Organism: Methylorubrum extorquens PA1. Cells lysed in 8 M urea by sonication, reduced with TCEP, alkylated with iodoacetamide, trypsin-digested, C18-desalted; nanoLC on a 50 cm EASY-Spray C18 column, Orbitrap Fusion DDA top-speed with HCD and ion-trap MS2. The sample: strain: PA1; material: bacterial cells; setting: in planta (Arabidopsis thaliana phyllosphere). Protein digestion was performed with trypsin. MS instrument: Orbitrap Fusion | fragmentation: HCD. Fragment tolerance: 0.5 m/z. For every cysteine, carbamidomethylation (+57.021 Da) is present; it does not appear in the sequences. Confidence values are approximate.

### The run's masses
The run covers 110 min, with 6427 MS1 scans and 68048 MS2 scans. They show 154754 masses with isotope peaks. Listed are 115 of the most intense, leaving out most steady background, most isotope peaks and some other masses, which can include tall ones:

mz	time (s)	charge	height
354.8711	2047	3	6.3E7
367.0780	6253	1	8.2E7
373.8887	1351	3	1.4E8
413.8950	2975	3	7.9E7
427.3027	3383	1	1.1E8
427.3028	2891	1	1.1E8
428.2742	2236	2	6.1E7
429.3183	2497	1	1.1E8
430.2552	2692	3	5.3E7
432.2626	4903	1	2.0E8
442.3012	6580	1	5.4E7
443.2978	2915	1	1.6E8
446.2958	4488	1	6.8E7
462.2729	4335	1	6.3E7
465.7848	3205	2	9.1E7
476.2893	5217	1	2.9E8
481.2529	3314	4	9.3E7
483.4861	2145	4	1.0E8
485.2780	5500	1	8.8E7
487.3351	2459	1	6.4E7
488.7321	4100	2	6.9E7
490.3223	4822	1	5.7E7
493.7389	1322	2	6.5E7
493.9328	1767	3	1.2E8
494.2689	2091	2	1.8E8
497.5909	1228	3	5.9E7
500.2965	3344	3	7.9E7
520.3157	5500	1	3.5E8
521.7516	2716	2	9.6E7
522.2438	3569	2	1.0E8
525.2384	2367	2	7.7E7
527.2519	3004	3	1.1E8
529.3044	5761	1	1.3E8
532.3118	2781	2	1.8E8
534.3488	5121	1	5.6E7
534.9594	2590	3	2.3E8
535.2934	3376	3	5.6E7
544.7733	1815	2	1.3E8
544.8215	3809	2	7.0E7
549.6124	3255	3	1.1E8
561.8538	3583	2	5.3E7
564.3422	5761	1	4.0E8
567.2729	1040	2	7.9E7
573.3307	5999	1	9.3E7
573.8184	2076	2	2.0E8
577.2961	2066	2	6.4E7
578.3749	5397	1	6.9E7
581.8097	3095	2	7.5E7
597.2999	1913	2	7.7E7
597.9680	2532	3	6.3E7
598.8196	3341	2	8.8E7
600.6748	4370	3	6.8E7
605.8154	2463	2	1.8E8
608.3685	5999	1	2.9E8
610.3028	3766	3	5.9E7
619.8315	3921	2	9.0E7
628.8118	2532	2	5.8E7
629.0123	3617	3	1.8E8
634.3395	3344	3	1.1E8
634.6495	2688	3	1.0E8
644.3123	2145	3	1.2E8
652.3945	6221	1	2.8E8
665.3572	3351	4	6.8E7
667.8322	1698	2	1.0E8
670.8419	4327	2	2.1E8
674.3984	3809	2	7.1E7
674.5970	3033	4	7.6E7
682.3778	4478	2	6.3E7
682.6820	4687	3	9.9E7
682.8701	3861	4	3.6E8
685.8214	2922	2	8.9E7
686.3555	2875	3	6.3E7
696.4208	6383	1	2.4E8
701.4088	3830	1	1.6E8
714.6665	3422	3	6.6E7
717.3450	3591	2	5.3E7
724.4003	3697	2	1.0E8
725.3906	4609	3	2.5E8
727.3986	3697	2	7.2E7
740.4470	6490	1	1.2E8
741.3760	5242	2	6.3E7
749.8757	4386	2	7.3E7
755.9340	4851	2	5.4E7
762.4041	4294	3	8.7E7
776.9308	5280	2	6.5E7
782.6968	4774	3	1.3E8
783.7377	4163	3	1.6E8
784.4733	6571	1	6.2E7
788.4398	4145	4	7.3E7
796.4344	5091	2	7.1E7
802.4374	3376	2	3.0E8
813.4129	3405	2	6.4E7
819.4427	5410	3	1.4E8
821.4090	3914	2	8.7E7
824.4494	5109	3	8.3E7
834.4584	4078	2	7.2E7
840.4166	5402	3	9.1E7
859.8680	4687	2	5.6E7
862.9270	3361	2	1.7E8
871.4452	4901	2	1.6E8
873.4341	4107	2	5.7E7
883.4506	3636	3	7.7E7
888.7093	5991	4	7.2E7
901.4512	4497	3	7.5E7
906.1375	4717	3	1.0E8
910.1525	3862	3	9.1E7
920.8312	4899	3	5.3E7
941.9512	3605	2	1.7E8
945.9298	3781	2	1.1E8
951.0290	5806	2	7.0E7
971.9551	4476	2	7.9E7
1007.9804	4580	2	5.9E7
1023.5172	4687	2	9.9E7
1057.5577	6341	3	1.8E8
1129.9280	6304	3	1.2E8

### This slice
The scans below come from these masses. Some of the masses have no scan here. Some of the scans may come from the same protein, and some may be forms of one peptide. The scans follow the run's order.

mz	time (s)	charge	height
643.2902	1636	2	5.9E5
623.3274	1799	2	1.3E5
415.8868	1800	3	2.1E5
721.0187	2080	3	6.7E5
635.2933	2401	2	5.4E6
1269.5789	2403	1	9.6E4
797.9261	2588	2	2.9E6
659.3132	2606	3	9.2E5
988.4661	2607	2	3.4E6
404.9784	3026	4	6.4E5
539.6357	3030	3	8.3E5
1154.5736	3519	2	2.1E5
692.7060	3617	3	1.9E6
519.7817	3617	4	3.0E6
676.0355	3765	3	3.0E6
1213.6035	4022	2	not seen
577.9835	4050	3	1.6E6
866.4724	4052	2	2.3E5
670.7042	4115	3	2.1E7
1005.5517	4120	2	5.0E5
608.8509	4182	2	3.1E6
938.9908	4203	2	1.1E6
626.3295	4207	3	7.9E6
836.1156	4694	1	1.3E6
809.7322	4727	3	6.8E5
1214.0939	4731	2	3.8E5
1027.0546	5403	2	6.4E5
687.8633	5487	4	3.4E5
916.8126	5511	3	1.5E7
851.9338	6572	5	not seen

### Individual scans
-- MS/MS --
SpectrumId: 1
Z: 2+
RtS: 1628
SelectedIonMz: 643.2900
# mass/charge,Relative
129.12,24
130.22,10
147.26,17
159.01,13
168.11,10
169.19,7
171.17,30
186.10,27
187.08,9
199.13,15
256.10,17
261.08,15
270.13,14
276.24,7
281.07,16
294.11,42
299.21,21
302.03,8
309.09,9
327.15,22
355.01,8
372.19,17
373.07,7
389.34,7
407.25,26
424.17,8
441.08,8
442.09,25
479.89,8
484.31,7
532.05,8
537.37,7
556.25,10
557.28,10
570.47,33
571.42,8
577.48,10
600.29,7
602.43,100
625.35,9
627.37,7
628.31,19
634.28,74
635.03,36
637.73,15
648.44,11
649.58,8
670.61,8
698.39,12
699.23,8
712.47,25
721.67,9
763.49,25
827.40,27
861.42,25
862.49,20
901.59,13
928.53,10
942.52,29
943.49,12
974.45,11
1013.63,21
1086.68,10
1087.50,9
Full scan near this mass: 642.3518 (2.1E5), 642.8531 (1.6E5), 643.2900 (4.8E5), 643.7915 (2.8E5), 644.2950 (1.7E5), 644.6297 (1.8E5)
Best match: QGSADDAAYIM[Oxidation]K (confidence 99%)
Marked peaks: [(147.26, "y1"), (294.11, "y2"), (407.25, "y3"), (570.47, "y4"), (712.47, "y6"), (827.40, "y7"), (942.52, "y8"), (1013.63, "y9"), (186.10, "b2"), (129.12, "y1-H2O"), (276.24, "y2-H2O"), (389.34, "y3-H2O"), (168.11, "b2-H2O"), (256.10, "b3-NH3"), (327.15, "b4-NH3"), (441.08, "b5-H2O"), (556.25, "b6-H2O"), (557.28, "b6-NH3"), (627.37, "b7-H2O"), (628.31, "b7-NH3"), (698.39, "b8-H2O"), (861.42, "b9-H2O"), (974.45, "b10-H2O"), (634.28, "precursor-H2O++"), (571.42, "y4 iso1"), (943.49, "y8 iso1")]

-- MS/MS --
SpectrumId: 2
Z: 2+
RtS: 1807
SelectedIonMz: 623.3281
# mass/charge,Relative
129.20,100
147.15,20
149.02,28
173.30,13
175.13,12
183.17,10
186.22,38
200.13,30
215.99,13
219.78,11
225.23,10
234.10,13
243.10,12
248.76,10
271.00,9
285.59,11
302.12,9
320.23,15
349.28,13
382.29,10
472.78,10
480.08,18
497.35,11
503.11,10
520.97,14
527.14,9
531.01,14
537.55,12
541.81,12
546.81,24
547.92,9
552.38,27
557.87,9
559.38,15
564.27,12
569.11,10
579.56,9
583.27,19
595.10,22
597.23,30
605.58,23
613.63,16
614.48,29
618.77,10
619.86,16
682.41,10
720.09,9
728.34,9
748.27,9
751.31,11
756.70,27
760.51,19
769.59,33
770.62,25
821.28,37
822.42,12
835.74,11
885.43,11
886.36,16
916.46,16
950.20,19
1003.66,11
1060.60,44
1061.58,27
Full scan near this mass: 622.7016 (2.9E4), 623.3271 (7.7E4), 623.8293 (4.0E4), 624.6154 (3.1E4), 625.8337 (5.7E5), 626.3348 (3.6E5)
Best match: GKGSFSLAYTSK (confidence 99%)
Marked peaks: [(147.15, "y1"), (234.10, "y2"), (682.41, "y6"), (769.59, "y7"), (916.46, "y8"), (1003.66, "y9"), (1060.60, "y10"), (531.01, "y10++"), (595.10, "y11++"), (186.22, "b2"), (243.10, "b3"), (564.27, "b6"), (129.20, "y1-H2O"), (225.23, "b3-H2O"), (614.48, "precursor-H2O++"), (1061.58, "y10 iso1")]

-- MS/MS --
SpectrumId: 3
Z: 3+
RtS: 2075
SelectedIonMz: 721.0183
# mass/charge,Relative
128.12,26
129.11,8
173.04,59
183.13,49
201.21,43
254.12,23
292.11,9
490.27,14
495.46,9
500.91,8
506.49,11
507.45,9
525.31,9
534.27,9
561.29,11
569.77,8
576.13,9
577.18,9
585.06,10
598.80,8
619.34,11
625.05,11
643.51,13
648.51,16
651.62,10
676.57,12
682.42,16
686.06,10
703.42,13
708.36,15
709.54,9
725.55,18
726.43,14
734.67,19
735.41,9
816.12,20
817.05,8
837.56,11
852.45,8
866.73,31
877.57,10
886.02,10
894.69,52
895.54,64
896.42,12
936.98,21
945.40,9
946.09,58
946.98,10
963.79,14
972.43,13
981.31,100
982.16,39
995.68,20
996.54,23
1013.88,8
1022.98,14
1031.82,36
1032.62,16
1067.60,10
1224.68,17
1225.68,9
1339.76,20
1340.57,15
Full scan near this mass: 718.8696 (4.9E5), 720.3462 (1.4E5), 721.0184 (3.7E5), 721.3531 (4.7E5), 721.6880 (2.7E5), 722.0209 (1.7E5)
Best match: VTATGTYQDSAATGEFAGTKGK (confidence 99%)
Marked peaks: [(561.29, "y6"), (708.36, "y7"), (837.56, "y8"), (894.69, "y9"), (995.68, "y10"), (534.27, "y11++"), (569.77, "y12++"), (1224.68, "y13"), (1339.76, "y14"), (734.67, "y15++"), (816.12, "y16++"), (866.73, "y17++"), (945.40, "y19++"), (981.31, "y20++"), (1031.82, "y21++"), (201.21, "b2"), (877.57, "y9-NH3"), (183.13, "b2-H2O"), (173.04, "a2"), (996.54, "a10"), (490.27, "y5 or y15+++"), (709.54, "y7 iso1"), (1225.68, "y13 iso1"), (1340.57, "y14 iso1")]

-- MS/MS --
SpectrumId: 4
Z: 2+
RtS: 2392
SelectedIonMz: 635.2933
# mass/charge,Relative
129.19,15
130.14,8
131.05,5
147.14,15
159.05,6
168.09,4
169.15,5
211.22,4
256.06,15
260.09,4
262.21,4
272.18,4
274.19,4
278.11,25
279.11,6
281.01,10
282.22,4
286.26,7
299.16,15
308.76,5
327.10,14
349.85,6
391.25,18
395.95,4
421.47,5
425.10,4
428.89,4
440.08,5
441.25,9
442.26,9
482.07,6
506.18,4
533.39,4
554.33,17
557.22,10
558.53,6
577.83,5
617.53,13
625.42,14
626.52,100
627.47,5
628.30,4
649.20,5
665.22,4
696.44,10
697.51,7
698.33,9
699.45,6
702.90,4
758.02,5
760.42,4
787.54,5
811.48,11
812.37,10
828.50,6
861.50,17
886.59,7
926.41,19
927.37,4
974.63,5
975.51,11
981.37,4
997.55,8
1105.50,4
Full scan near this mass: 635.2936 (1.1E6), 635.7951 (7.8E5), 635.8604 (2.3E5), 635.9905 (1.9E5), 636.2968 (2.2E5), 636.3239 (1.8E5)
Compared with scan 1, the neutral mass is about 15.99 Da lighter. Shared peaks include that scan's y1. Moved by the same mass: that scan's y2 to 278.11, y3 to 391.25, y4 to 554.33, y6 to 696.44, y7 to 811.48.
Best match: QGSADDAAYIMK (confidence 99%)
Marked peaks: [(147.14, "y1"), (278.11, "y2"), (391.25, "y3"), (554.33, "y4"), (625.42, "y5"), (696.44, "y6"), (811.48, "y7"), (926.41, "y8"), (997.55, "y9"), (129.19, "y1-H2O"), (260.09, "y2-H2O"), (168.09, "b2-H2O"), (169.15, "b2-NH3"), (256.06, "b3-NH3"), (327.10, "b4-NH3"), (441.25, "b5-H2O"), (442.26, "b5-NH3"), (557.22, "b6-NH3"), (698.33, "b8-H2O"), (861.50, "b9-H2O"), (975.51, "b10-NH3"), (1105.50, "b11-H2O"), (626.52, "precursor-H2O++"), (927.37, "y8 iso1")]

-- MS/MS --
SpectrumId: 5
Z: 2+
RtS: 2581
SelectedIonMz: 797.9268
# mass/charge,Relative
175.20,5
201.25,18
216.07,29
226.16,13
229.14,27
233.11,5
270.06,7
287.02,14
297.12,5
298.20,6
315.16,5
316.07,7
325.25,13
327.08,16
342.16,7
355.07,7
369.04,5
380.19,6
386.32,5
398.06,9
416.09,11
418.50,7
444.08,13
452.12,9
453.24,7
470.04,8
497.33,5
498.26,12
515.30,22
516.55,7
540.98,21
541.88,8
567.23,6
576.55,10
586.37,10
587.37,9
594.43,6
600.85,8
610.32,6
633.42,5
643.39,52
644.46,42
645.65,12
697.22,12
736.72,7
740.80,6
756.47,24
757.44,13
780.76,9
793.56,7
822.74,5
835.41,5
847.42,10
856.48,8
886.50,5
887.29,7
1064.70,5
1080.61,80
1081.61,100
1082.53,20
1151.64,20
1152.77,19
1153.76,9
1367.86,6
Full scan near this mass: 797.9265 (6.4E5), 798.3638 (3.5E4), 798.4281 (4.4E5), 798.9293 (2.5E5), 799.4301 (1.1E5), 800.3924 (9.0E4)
Best match: VESQAPQVLGPNEVK (confidence 99%)
Marked peaks: [(586.37, "y5"), (643.39, "y6"), (756.47, "y7"), (1080.61, "y10"), (540.98, "y10++"), (1151.64, "y11"), (576.55, "y11++"), (229.14, "b2"), (316.07, "b3"), (515.30, "b5"), (298.20, "b3-H2O"), (497.33, "b5-H2O"), (498.26, "b5-NH3"), (594.43, "b6-H2O"), (201.25, "a2"), (757.44, "y7 iso1")]

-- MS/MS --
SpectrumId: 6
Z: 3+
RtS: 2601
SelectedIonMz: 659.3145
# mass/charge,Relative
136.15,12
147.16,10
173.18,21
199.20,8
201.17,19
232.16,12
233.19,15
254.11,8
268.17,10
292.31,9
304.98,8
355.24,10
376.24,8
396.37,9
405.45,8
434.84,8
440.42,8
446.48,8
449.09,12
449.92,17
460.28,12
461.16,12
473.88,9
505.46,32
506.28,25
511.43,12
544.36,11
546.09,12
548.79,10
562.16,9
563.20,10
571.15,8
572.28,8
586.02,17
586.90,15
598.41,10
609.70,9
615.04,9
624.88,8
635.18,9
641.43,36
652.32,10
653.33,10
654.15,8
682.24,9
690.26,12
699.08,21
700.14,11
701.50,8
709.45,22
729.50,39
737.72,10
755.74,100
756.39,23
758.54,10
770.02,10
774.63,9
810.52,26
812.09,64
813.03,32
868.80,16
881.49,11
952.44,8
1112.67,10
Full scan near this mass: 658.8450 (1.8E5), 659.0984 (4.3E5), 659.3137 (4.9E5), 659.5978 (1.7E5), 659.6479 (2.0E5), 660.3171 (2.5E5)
Compared with scan 3, the neutral mass is about 185.11 Da lighter. The peaks in common include scan 3's b2. Shifted by that mass: that scan's y6 to 376.24 (y4 here), y8 to 652.32 (y6 here), y9 to 709.45 (y7 here), y10 to 810.52 (y8 here).
Best match: VTATGTYQDSAATGEFAGTK (confidence 99%)
Marked peaks: [(147.16, "y1"), (376.24, "y4"), (652.32, "y6"), (709.45, "y7"), (810.52, "y8"), (881.49, "y9"), (952.44, "y10"), (641.43, "y13++"), (201.17, "b2"), (254.11, "b3-H2O"), (173.18, "a2"), (355.24, "b4-H2O or y7++"), (136.15, "imm Y")]

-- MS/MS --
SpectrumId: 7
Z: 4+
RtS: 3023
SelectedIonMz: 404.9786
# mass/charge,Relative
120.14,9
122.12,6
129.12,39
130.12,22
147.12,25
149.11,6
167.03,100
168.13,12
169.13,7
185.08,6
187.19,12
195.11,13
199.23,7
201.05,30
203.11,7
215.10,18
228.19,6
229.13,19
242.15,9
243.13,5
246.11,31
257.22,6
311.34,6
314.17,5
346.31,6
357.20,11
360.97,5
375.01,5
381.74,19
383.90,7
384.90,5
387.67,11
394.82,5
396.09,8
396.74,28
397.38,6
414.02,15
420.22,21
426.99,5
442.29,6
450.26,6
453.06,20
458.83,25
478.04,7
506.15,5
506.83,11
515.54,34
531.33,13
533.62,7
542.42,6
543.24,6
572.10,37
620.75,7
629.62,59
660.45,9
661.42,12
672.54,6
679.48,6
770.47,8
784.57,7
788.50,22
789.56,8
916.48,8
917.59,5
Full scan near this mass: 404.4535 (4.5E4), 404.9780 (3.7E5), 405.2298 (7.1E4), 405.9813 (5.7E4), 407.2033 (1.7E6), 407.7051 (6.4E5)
Best match: EMVDLLKKEGVEVK (confidence 99%)
Marked peaks: [(147.12, "y1"), (246.11, "y2"), (531.33, "y5"), (660.45, "y6"), (788.50, "y7"), (394.82, "y7++"), (916.48, "y8"), (458.83, "y8++"), (515.54, "y9++"), (572.10, "y10++"), (381.74, "y10+++"), (629.62, "y11++"), (420.22, "y11+++"), (453.06, "y12+++"), (129.12, "y1-H2O"), (228.19, "y2-H2O"), (770.47, "y7-H2O"), (357.20, "y3-H2O or b9-H2O+++"), (789.56, "y7 iso1"), (917.59, "y8 iso1")]

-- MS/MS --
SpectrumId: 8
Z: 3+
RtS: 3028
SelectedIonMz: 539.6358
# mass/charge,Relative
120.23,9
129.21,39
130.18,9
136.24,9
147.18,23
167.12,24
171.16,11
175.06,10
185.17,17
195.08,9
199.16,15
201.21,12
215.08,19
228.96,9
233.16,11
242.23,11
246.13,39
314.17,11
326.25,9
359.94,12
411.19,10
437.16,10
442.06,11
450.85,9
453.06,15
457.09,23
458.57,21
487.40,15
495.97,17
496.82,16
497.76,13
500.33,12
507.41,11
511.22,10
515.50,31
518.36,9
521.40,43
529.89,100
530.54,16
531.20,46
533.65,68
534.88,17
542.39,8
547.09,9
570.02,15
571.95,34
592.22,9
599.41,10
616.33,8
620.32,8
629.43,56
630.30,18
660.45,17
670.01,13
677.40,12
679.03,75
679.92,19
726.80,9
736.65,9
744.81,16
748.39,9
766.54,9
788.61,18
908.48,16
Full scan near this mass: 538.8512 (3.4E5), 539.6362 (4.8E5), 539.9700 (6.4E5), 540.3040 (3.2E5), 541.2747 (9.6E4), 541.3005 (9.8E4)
The same neutral mass as scan 7, at another charge and at about the same time. The peaks in common include scan 7's y1, y2, y5, y6, y7, y9++, y10++ and y11++.
Best match: EMVDLLKKEGVEVK (confidence 99%)
Marked peaks: [(147.18, "y1"), (246.13, "y2"), (531.20, "y5"), (660.45, "y6"), (788.61, "y7"), (515.50, "y9++"), (571.95, "y10++"), (629.43, "y11++"), (679.03, "y12++"), (744.81, "y13++"), (129.21, "y1-H2O"), (233.16, "a2"), (533.65, "precursor-H2O+++")]

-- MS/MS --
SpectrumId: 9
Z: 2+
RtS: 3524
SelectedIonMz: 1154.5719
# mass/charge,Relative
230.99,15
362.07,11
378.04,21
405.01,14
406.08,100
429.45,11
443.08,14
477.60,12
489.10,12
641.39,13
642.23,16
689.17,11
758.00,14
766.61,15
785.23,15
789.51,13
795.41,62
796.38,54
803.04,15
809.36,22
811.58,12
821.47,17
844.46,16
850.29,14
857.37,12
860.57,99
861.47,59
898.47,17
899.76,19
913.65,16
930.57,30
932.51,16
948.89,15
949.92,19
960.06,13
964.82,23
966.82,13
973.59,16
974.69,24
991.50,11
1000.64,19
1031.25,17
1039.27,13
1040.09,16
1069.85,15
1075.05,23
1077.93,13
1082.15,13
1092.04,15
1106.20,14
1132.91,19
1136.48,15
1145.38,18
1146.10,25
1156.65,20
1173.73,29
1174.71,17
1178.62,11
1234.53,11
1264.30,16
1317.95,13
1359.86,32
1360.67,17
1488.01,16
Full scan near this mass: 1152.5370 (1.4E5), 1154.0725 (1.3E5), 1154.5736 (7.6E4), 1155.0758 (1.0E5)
Best match: TEFAGQWQGEVTLPGQTSSKR selected as M+1 (confidence 55%); TEFAGQ[Deamidated]WQGEVTLPGQTSSKR (confidence 30%); other (confidence 15%)
Marked peaks (top candidate): [(860.57, "y8"), (973.59, "y9"), (1173.73, "y11"), (1359.86, "y13"), (1488.01, "y14"), (1039.27, "y19++"), (1145.38, "precursor-H2O++"), (861.47, "y8 iso1"), (1174.71, "y11 iso1"), (1360.67, "y13 iso1")]

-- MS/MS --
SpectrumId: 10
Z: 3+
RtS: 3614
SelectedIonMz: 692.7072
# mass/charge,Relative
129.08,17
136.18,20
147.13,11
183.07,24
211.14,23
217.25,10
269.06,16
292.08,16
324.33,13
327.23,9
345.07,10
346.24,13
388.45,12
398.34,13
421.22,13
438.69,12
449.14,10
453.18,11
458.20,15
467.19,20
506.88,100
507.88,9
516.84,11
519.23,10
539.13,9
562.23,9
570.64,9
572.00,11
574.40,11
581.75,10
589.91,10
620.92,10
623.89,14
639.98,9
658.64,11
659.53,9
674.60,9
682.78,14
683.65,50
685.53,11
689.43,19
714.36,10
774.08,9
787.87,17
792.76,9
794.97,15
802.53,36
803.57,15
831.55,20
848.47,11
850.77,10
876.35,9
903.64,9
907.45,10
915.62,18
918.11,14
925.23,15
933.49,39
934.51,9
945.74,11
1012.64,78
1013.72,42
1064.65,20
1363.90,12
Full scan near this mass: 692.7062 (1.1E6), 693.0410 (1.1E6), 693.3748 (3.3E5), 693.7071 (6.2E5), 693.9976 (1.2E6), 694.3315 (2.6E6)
Best match: TDKASPIYGMPILDVEKAK (confidence 99%)
Marked peaks: [(147.13, "y1"), (346.24, "y3"), (574.40, "y5"), (689.43, "y6"), (802.53, "y7"), (915.62, "y8"), (1012.64, "y9"), (506.88, "y9++"), (1363.90, "y12"), (217.25, "b2"), (876.35, "b8"), (438.69, "b8++"), (933.49, "b9"), (467.19, "b9++"), (1064.65, "b10"), (327.23, "b3-H2O"), (398.34, "b4-H2O"), (848.47, "a8"), (685.53, "b13-H2O++ or a7"), (136.18, "imm Y"), (803.57, "y7 iso1"), (934.51, "b9 iso1"), (1013.72, "y9 iso1")]

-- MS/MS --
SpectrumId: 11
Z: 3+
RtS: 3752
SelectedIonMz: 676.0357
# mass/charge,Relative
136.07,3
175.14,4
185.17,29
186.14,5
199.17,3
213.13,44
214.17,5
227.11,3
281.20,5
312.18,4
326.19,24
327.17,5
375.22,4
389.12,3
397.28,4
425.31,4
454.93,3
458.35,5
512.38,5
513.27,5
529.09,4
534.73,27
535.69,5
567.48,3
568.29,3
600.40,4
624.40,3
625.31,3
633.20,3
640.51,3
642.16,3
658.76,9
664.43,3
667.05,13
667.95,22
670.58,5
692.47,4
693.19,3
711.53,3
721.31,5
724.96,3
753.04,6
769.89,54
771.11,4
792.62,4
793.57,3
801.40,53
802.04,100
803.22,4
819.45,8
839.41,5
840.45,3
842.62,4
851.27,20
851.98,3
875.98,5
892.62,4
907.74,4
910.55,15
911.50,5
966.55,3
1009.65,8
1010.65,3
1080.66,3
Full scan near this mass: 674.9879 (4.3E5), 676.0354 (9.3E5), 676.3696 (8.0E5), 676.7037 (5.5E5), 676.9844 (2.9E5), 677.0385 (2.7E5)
Best match: VIIVPGYGM[Oxidation]AVAQAQHSLR (confidence 99%)
Marked peaks: [(175.14, "y1"), (375.22, "y3"), (512.38, "y4"), (839.41, "y7"), (910.55, "y8"), (1009.65, "y9"), (1080.66, "y10"), (753.04, "y14++"), (801.40, "y15++"), (534.73, "y15+++"), (851.27, "y16++"), (213.13, "b2"), (326.19, "b3"), (425.31, "b4"), (658.76, "b13++"), (185.17, "a2"), (136.07, "imm Y"), (840.45, "y7 iso1"), (911.50, "y8 iso1"), (1010.65, "y9 iso1")]

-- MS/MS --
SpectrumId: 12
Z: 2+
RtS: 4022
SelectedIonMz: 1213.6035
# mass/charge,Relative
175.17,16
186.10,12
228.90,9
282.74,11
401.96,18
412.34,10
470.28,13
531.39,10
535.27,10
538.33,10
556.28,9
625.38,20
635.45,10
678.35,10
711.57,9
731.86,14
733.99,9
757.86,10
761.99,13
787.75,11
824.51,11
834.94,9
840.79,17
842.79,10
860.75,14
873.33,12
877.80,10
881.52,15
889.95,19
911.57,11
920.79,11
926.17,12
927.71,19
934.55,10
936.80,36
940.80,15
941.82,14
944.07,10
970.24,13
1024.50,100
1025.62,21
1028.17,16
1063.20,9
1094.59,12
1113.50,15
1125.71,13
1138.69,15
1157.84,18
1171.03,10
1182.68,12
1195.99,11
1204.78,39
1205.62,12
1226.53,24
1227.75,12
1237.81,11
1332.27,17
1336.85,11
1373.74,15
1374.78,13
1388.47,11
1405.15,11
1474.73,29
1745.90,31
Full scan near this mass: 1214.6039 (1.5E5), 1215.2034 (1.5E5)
Best match: NGQGPVQGTITFTTPGGSTSSLYR (confidence 90%)
Marked peaks: [(175.17, "y1"), (538.33, "y4"), (625.38, "y5"), (1024.50, "y10"), (1125.71, "y11"), (1226.53, "y12"), (1373.74, "y13"), (1474.73, "y14"), (1745.90, "y17"), (535.27, "b6-H2O"), (934.55, "b10-H2O"), (1182.68, "b12-H2O"), (1204.78, "precursor-H2O++"), (1374.78, "y13 iso1")]

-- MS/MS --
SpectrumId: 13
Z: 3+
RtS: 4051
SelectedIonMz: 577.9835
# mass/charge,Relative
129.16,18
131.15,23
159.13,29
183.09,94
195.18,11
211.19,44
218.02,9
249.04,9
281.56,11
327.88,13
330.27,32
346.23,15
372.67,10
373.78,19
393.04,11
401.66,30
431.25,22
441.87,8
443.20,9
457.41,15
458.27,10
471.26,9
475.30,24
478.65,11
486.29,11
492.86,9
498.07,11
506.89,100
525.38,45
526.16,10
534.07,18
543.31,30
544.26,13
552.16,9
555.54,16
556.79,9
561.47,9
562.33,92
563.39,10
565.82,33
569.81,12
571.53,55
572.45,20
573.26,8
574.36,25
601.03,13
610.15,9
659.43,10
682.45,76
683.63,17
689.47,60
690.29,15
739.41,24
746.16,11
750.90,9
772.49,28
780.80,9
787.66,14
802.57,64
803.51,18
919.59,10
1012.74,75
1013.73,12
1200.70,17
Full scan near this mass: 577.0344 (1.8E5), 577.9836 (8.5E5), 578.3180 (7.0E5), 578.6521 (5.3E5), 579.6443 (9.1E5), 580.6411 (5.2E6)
Compared with scan 10, this peptide measures about 344.17 Da lighter. Recurring here: that scan's y3, y5, y6, y7, y9 and y9++.
Best match: ASPIYGMPILDVEKAK (confidence 99%)
Marked peaks: [(346.23, "y3"), (475.30, "y4"), (574.36, "y5"), (689.47, "y6"), (802.57, "y7"), (1012.74, "y9"), (506.89, "y9++"), (1200.70, "y11"), (601.03, "y11++"), (682.45, "y12++"), (787.66, "y14++"), (525.38, "y14+++"), (159.13, "b2"), (129.16, "y1-H2O"), (131.15, "a2"), (690.29, "y6 iso1"), (803.51, "y7 iso1"), (1013.73, "y9 iso1")]

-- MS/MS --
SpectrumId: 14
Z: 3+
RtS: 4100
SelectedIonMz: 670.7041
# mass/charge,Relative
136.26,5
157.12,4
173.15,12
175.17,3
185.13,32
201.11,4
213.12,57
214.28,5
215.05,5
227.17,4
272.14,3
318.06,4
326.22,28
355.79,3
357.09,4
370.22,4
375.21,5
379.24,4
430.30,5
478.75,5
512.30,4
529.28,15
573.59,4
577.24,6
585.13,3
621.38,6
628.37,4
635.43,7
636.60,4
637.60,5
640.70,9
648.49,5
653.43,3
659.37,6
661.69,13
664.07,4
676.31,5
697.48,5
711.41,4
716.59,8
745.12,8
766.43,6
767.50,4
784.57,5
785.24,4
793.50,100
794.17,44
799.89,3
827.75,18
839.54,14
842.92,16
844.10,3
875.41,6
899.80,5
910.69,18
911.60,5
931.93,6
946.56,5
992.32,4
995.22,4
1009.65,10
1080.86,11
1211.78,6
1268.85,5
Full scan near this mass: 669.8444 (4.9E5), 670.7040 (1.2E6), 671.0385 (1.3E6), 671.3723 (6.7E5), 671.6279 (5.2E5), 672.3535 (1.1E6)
Against scan 11, the neutral mass is about 15.99 Da lighter. Recurring here: that scan's b3, y1, y3, y4, y7, y8, y9 and y10. Moved by the same mass, divided by the ion's charge: that scan's y14++ to 745.12, y15++ to 793.50, y15+++ to 529.28, y16++ to 842.92.
Best match: VIIVPGYGMAVAQAQHSLR (confidence 99%)
Marked peaks: [(175.17, "y1"), (375.21, "y3"), (512.30, "y4"), (640.70, "y5"), (711.41, "y6"), (839.54, "y7"), (910.69, "y8"), (1009.65, "y9"), (1080.86, "y10"), (1211.78, "y11"), (1268.85, "y12"), (716.59, "y13++"), (745.12, "y14++"), (793.50, "y15++"), (529.28, "y15+++"), (842.92, "y16++"), (899.80, "y17++"), (213.12, "b2"), (326.22, "b3"), (185.13, "a2"), (136.26, "imm Y"), (911.60, "y8 iso1")]

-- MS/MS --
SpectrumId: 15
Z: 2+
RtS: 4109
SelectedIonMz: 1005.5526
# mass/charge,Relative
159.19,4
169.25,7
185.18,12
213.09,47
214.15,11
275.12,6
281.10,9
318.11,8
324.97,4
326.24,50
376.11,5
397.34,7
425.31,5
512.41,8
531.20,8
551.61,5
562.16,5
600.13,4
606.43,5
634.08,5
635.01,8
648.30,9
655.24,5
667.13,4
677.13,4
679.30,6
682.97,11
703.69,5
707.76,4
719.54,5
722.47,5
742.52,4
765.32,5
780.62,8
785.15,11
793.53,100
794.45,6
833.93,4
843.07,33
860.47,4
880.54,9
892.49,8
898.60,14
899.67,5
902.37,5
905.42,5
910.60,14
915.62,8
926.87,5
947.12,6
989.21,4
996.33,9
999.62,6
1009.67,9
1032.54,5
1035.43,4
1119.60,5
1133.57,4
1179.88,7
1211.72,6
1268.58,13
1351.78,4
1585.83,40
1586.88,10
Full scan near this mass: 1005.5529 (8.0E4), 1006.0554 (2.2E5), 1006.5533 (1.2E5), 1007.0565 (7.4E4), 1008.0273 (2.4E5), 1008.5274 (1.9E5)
Same neutral mass as scan 14, in a different charge state and at about the same time. Shared peaks include that scan's b3, y4, y8, y9, y11, y12, y15++ and y16++.
Best match: VIIVPGYGMAVAQAQHSLR (confidence 90%)
Marked peaks: [(512.41, "y4"), (910.60, "y8"), (1009.67, "y9"), (1211.72, "y11"), (606.43, "y11++"), (1268.58, "y12"), (635.01, "y12++"), (1585.83, "y15"), (793.53, "y15++"), (843.07, "y16++"), (213.09, "b2"), (326.24, "b3"), (425.31, "b4"), (742.52, "b7"), (892.49, "y8-H2O"), (185.18, "a2"), (397.34, "a4"), (551.61, "a6"), (996.33, "precursor-H2O++"), (1586.88, "y15 iso1")]

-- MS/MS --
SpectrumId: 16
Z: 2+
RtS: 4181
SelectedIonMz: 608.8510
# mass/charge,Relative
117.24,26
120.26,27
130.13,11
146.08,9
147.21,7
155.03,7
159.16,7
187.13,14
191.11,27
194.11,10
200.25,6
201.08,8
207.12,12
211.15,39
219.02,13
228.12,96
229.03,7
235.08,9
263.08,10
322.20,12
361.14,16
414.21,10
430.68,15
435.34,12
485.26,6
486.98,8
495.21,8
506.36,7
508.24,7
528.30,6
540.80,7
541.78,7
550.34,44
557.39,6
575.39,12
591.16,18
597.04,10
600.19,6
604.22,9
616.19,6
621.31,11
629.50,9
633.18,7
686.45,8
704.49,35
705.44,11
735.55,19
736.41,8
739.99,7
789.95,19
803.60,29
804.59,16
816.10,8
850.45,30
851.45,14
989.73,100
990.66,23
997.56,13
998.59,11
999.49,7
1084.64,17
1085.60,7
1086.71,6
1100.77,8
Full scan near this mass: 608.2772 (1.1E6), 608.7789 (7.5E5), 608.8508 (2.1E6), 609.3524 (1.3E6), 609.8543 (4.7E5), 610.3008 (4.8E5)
Best match: VQWVETLTLK (confidence 99%)
Marked peaks: [(361.14, "y3"), (575.39, "y5"), (704.49, "y6"), (803.60, "y7"), (989.73, "y8"), (228.12, "b2"), (414.21, "b3"), (130.13, "y1-NH3"), (557.39, "y5-H2O"), (686.45, "y6-H2O"), (550.34, "y9-H2O++"), (211.15, "b2-NH3"), (495.21, "b4-H2O"), (200.25, "a2"), (485.26, "a4"), (159.16, "imm W"), (705.44, "y6 iso1"), (804.59, "y7 iso1"), (990.66, "y8 iso1")]

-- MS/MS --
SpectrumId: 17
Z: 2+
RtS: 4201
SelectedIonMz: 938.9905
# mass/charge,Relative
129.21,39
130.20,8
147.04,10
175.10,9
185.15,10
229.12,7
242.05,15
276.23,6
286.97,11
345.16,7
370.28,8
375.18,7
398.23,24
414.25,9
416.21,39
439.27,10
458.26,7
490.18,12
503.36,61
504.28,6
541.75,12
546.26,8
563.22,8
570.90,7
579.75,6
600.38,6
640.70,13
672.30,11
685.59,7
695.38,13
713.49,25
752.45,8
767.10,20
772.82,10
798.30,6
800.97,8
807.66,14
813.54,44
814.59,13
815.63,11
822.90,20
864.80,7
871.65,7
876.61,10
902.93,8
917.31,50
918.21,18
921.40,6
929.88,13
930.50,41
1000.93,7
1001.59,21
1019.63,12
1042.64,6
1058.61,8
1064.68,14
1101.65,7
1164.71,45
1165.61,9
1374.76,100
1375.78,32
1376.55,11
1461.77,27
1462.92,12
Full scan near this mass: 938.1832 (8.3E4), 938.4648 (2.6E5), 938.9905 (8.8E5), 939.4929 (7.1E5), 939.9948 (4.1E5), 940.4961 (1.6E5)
Against scan 10, this peptide measures about 199.13 Da lighter. The peaks in common include that scan's b8, b10 and y1. Shifted by that mass: that scan's y5 to 375.18 (y3 here), y6 to 490.18 (y4 here), y9 to 813.54 (y7 here), y12 to 1164.71 (y10 here).
Best match: TDKASPIYGMPILDVEK (confidence 99%)
Marked peaks: [(147.04, "y1"), (276.23, "y2"), (375.18, "y3"), (490.18, "y4"), (813.54, "y7"), (1001.59, "y9"), (1164.71, "y10"), (1374.76, "y12"), (1461.77, "y13"), (767.10, "y14++"), (345.16, "b3"), (416.21, "b4"), (503.36, "b5"), (600.38, "b6"), (713.49, "b7"), (876.61, "b8"), (1064.68, "b10"), (129.21, "y1-H2O"), (398.23, "b4-H2O"), (695.38, "b7-H2O"), (929.88, "precursor-H2O++"), (504.28, "b5 iso1"), (814.59, "y7 iso1"), (1165.61, "y10 iso1"), (1375.78, "y12 iso1"), (1462.92, "y13 iso1")]

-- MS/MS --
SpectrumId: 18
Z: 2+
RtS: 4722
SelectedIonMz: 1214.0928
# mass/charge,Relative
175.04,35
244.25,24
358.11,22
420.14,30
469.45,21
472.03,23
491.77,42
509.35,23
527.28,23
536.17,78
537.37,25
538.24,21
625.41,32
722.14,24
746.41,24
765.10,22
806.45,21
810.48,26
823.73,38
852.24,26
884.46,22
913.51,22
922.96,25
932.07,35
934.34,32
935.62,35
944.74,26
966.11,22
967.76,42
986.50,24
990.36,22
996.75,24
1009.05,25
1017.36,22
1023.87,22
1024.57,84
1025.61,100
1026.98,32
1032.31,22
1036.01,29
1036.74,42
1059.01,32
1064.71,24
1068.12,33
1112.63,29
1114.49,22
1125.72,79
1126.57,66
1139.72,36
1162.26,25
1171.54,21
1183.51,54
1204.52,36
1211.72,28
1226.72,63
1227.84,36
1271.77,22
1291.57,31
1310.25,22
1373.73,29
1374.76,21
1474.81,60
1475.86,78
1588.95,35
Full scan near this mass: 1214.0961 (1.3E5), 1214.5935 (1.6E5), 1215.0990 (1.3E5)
Against scan 12, the neutral mass is about 0.98 Da heavier. Recurring here: scan 12's y1, y5, y10, y11, y12, y13 and y14.
Best match: N[Deamidated]GQGPVQGTITFTTPGGSTSSLYR (confidence 70%); other (confidence 30%)
Marked peaks: [(175.04, "y1"), (625.41, "y5"), (1024.57, "y10"), (1125.72, "y11"), (1226.72, "y12"), (1373.73, "y13"), (1474.81, "y14"), (358.11, "b4"), (935.62, "b10-H2O"), (1126.57, "y11 iso1"), (1227.84, "y12 iso1"), (1374.76, "y13 iso1")]

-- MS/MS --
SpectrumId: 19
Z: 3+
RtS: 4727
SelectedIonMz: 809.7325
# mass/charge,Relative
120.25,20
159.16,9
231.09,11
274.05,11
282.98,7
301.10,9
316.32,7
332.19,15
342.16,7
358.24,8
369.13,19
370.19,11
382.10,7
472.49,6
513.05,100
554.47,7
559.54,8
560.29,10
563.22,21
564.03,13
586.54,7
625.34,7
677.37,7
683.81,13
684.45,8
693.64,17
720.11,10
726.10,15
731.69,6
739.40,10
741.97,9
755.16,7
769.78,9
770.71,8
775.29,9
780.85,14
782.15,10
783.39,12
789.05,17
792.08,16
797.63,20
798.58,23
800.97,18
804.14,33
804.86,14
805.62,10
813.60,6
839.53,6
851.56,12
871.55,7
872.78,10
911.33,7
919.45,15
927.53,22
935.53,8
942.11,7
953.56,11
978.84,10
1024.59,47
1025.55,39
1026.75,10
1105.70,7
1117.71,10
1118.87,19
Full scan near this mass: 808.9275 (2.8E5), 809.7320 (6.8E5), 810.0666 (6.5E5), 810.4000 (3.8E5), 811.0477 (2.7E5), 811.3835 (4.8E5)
Best match: N[Deamidated]GQGPVQGTITFTTPGGSTSSLYR (confidence 85%); other (confidence 15%)
Marked peaks: [(625.34, "y5"), (813.60, "y7"), (927.53, "y9"), (1024.59, "y10"), (513.05, "y10++"), (301.10, "b3"), (358.24, "b4"), (554.47, "b6"), (739.40, "b8"), (953.56, "b10"), (851.56, "b18++"), (935.53, "b10-H2O"), (693.64, "b14-H2O++"), (741.97, "b15-H2O++"), (804.14, "precursor-H2O+++"), (120.25, "imm F"), (1025.55, "y10 iso1")]

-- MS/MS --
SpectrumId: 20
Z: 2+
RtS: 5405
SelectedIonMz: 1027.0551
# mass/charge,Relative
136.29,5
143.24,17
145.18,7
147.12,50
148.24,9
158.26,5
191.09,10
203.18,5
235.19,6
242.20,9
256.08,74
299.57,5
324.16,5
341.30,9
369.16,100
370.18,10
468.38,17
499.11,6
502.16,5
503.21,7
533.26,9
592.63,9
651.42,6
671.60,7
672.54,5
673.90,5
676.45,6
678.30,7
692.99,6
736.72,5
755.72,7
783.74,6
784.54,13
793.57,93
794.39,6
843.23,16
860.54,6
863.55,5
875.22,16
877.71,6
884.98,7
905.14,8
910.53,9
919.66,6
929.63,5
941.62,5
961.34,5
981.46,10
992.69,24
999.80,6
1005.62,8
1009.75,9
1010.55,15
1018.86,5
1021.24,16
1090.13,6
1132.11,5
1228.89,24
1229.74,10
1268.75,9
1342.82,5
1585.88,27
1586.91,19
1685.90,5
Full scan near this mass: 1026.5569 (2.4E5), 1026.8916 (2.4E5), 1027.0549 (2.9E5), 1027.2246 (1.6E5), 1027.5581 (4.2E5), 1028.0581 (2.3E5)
Best match: [Carbamyl]-VIIVPGYGMAVAQAQHSLR (confidence 40%); other (confidence 60%)
Marked peaks: [(910.53, "y8"), (1009.75, "y9"), (1268.75, "y12"), (1585.88, "y15"), (793.57, "y15++"), (843.23, "y16++"), (143.24, "b1"), (256.08, "b2"), (369.16, "b3"), (468.38, "b4"), (1342.82, "b13"), (158.26, "y1-NH3"), (992.69, "y9-NH3"), (784.54, "y15-H2O++"), (341.30, "a3"), (136.29, "imm Y"), (370.18, "b3 iso1"), (1586.91, "y15 iso1")]

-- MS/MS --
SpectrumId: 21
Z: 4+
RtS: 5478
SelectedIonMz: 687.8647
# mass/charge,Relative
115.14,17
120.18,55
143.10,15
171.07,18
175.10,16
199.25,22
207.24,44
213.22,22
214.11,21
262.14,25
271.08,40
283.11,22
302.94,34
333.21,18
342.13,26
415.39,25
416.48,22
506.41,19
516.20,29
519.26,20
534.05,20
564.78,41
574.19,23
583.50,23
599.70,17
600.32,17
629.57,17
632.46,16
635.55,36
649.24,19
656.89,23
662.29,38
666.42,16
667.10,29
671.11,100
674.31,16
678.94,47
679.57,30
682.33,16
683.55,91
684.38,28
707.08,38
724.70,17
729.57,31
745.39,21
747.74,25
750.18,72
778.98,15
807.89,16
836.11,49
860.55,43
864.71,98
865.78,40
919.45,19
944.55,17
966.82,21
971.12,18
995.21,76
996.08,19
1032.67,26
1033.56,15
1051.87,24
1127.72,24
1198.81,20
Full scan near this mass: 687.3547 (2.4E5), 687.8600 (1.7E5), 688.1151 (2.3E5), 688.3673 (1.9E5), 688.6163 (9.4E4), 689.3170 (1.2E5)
Best match: SFISVILGGFGGDSAAAAGGGQVETRPVK (confidence 99%)
Marked peaks: [(600.32, "y5"), (729.57, "y6"), (1127.72, "y11"), (1198.81, "y12"), (635.55, "y13++"), (671.11, "y14++"), (750.18, "y16++"), (807.89, "y17++"), (836.11, "y18++"), (864.71, "y19++"), (966.82, "y21++"), (995.21, "y22++"), (1051.87, "y23++"), (516.20, "b5-H2O"), (207.24, "a2"), (683.55, "precursor-H2O++++"), (120.18, "imm F")]

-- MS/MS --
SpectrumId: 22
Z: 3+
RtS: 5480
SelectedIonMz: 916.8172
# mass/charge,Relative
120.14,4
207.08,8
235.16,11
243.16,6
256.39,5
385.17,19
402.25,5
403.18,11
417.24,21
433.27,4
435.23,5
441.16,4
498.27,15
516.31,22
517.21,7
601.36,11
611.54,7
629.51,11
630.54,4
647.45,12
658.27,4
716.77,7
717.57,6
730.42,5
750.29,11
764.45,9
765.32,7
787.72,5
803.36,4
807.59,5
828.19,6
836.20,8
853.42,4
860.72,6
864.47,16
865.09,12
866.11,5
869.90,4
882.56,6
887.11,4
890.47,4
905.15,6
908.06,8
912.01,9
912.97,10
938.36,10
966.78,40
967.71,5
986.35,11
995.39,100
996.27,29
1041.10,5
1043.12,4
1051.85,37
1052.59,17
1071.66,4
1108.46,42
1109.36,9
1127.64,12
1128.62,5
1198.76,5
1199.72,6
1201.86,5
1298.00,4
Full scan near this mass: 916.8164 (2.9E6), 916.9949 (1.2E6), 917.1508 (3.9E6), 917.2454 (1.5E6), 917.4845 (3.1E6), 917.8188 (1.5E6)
The same neutral mass as scan 21, in a different charge state and at about the same time. The peaks in common include that scan's y12, y16++, y17++, y18++, y19++, y21++, y22++ and y23++.
Best match: SFISVILGGFGGDSAAAAGGGQVETRPVK (confidence 99%)
Marked peaks: [(1127.64, "y11"), (1198.76, "y12"), (750.29, "y16++"), (807.59, "y17++"), (836.20, "y18++"), (864.47, "y19++"), (938.36, "y20++"), (966.78, "y21++"), (995.39, "y22++"), (1051.85, "y23++"), (1108.46, "y24++"), (235.16, "b2"), (435.23, "b4"), (647.45, "b6"), (1052.59, "y10-H2O"), (417.24, "b4-H2O"), (516.31, "b5-H2O"), (629.51, "b6-H2O"), (207.08, "a2"), (986.35, "y22-H2O++ or y22-NH3++"), (120.14, "imm F"), (517.21, "b5-H2O iso1"), (630.54, "b6-H2O iso1"), (1128.62, "y11 iso1")]

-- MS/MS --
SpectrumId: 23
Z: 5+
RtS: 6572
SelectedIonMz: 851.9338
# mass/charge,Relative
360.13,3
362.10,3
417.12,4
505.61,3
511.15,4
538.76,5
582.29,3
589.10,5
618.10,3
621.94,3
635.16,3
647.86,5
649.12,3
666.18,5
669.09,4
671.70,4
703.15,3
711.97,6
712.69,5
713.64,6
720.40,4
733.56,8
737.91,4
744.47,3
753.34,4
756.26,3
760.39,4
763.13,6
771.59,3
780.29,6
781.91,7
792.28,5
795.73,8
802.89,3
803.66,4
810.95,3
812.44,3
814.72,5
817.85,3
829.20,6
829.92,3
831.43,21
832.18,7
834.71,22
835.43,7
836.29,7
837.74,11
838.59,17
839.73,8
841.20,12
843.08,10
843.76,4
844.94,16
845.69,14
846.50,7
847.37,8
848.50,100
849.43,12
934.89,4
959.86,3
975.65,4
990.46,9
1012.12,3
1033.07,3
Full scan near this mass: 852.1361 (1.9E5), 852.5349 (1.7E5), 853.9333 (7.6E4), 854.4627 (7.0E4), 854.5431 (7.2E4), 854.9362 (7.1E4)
Best match: no confident match

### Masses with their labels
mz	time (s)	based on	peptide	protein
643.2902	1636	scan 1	QGSADDAAYIM[Oxidation]K	pntB
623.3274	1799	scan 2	GKGSFSLAYTSK	DUF3224 domain-containing protein (A0A1S1P5R9)
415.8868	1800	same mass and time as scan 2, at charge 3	GKGSFSLAYTSK	DUF3224 domain-containing protein (A0A1S1P5R9)
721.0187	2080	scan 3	VTATGTYQDSAATGEFAGTKGK	DUF3224 domain-containing protein (A0A1S1P5R9)
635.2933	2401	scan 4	QGSADDAAYIMK	pntB
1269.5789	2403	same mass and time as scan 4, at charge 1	QGSADDAAYIMK	pntB
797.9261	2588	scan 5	VESQAPQVLGPNEVK	DUF3224 domain-containing protein (A0A1S1P5R9)
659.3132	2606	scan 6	VTATGTYQDSAATGEFAGTK	DUF3224 domain-containing protein (A0A1S1P5R9)
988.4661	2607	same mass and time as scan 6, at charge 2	VTATGTYQDSAATGEFAGTK	DUF3224 domain-containing protein (A0A1S1P5R9)
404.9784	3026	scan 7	EMVDLLKKEGVEVK	pntB
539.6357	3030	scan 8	EMVDLLKKEGVEVK	pntB
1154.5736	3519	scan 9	TEFAGQWQGEVTLPGQTSSKR selected as M+1 (uncertain)	DUF3224 domain-containing protein (A0A1S1P5R9), if the peptide is right
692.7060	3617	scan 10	TDKASPIYGMPILDVEKAK	pntB
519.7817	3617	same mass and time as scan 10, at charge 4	TDKASPIYGMPILDVEKAK	pntB
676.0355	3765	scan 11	VIIVPGYGM[Oxidation]AVAQAQHSLR	pntB
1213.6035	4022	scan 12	NGQGPVQGTITFTTPGGSTSSLYR	DUF3224 domain-containing protein (A0A1S1P5R9)
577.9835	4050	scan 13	ASPIYGMPILDVEKAK	pntB
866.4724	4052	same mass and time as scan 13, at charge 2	ASPIYGMPILDVEKAK	pntB
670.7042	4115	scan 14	VIIVPGYGMAVAQAQHSLR	pntB
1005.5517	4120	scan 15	VIIVPGYGMAVAQAQHSLR	pntB
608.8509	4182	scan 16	VQWVETLTLK	DUF3224 domain-containing protein (A0A1S1P5R9)
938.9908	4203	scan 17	TDKASPIYGMPILDVEK	pntB
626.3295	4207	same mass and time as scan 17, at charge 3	TDKASPIYGMPILDVEK	pntB
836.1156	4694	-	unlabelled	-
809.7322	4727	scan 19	N[Deamidated]GQGPVQGTITFTTPGGSTSSLYR	DUF3224 domain-containing protein (A0A1S1P5R9)
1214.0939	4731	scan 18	N[Deamidated]GQGPVQGTITFTTPGGSTSSLYR (uncertain)	DUF3224 domain-containing protein (A0A1S1P5R9), if the peptide is right
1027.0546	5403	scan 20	[Carbamyl]-VIIVPGYGMAVAQAQHSLR (only a guess)	pntB, if the peptide is right
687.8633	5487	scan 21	SFISVILGGFGGDSAAAAGGGQVETRPVK	pntB
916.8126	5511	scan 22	SFISVILGGFGGDSAAAAGGGQVETRPVK	pntB
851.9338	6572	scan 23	unlabelled	-

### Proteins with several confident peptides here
- Scans 1, 4, 7, 8, 10, 11, 13, 14, 15, 17, 21 and 22: 7 peptides of NAD(P) transhydrogenase subunit beta (pntB, A0A1S1P869, Methylorubrum extorquens). These scans cover residues 268-308, 313-345 and 404-422 of its 466 residues. Scan 20 may belong here too.
- Scans 2, 3, 5, 6, 12, 16 and 19: 6 peptides of DUF3224 domain-containing protein (BK022_11170, A0A1S1P5R9, Methylorubrum extorquens). These scans cover residues 38-52, 73-106 and 117-148 of its 169 residues. Scans 9 and 18 may belong here too.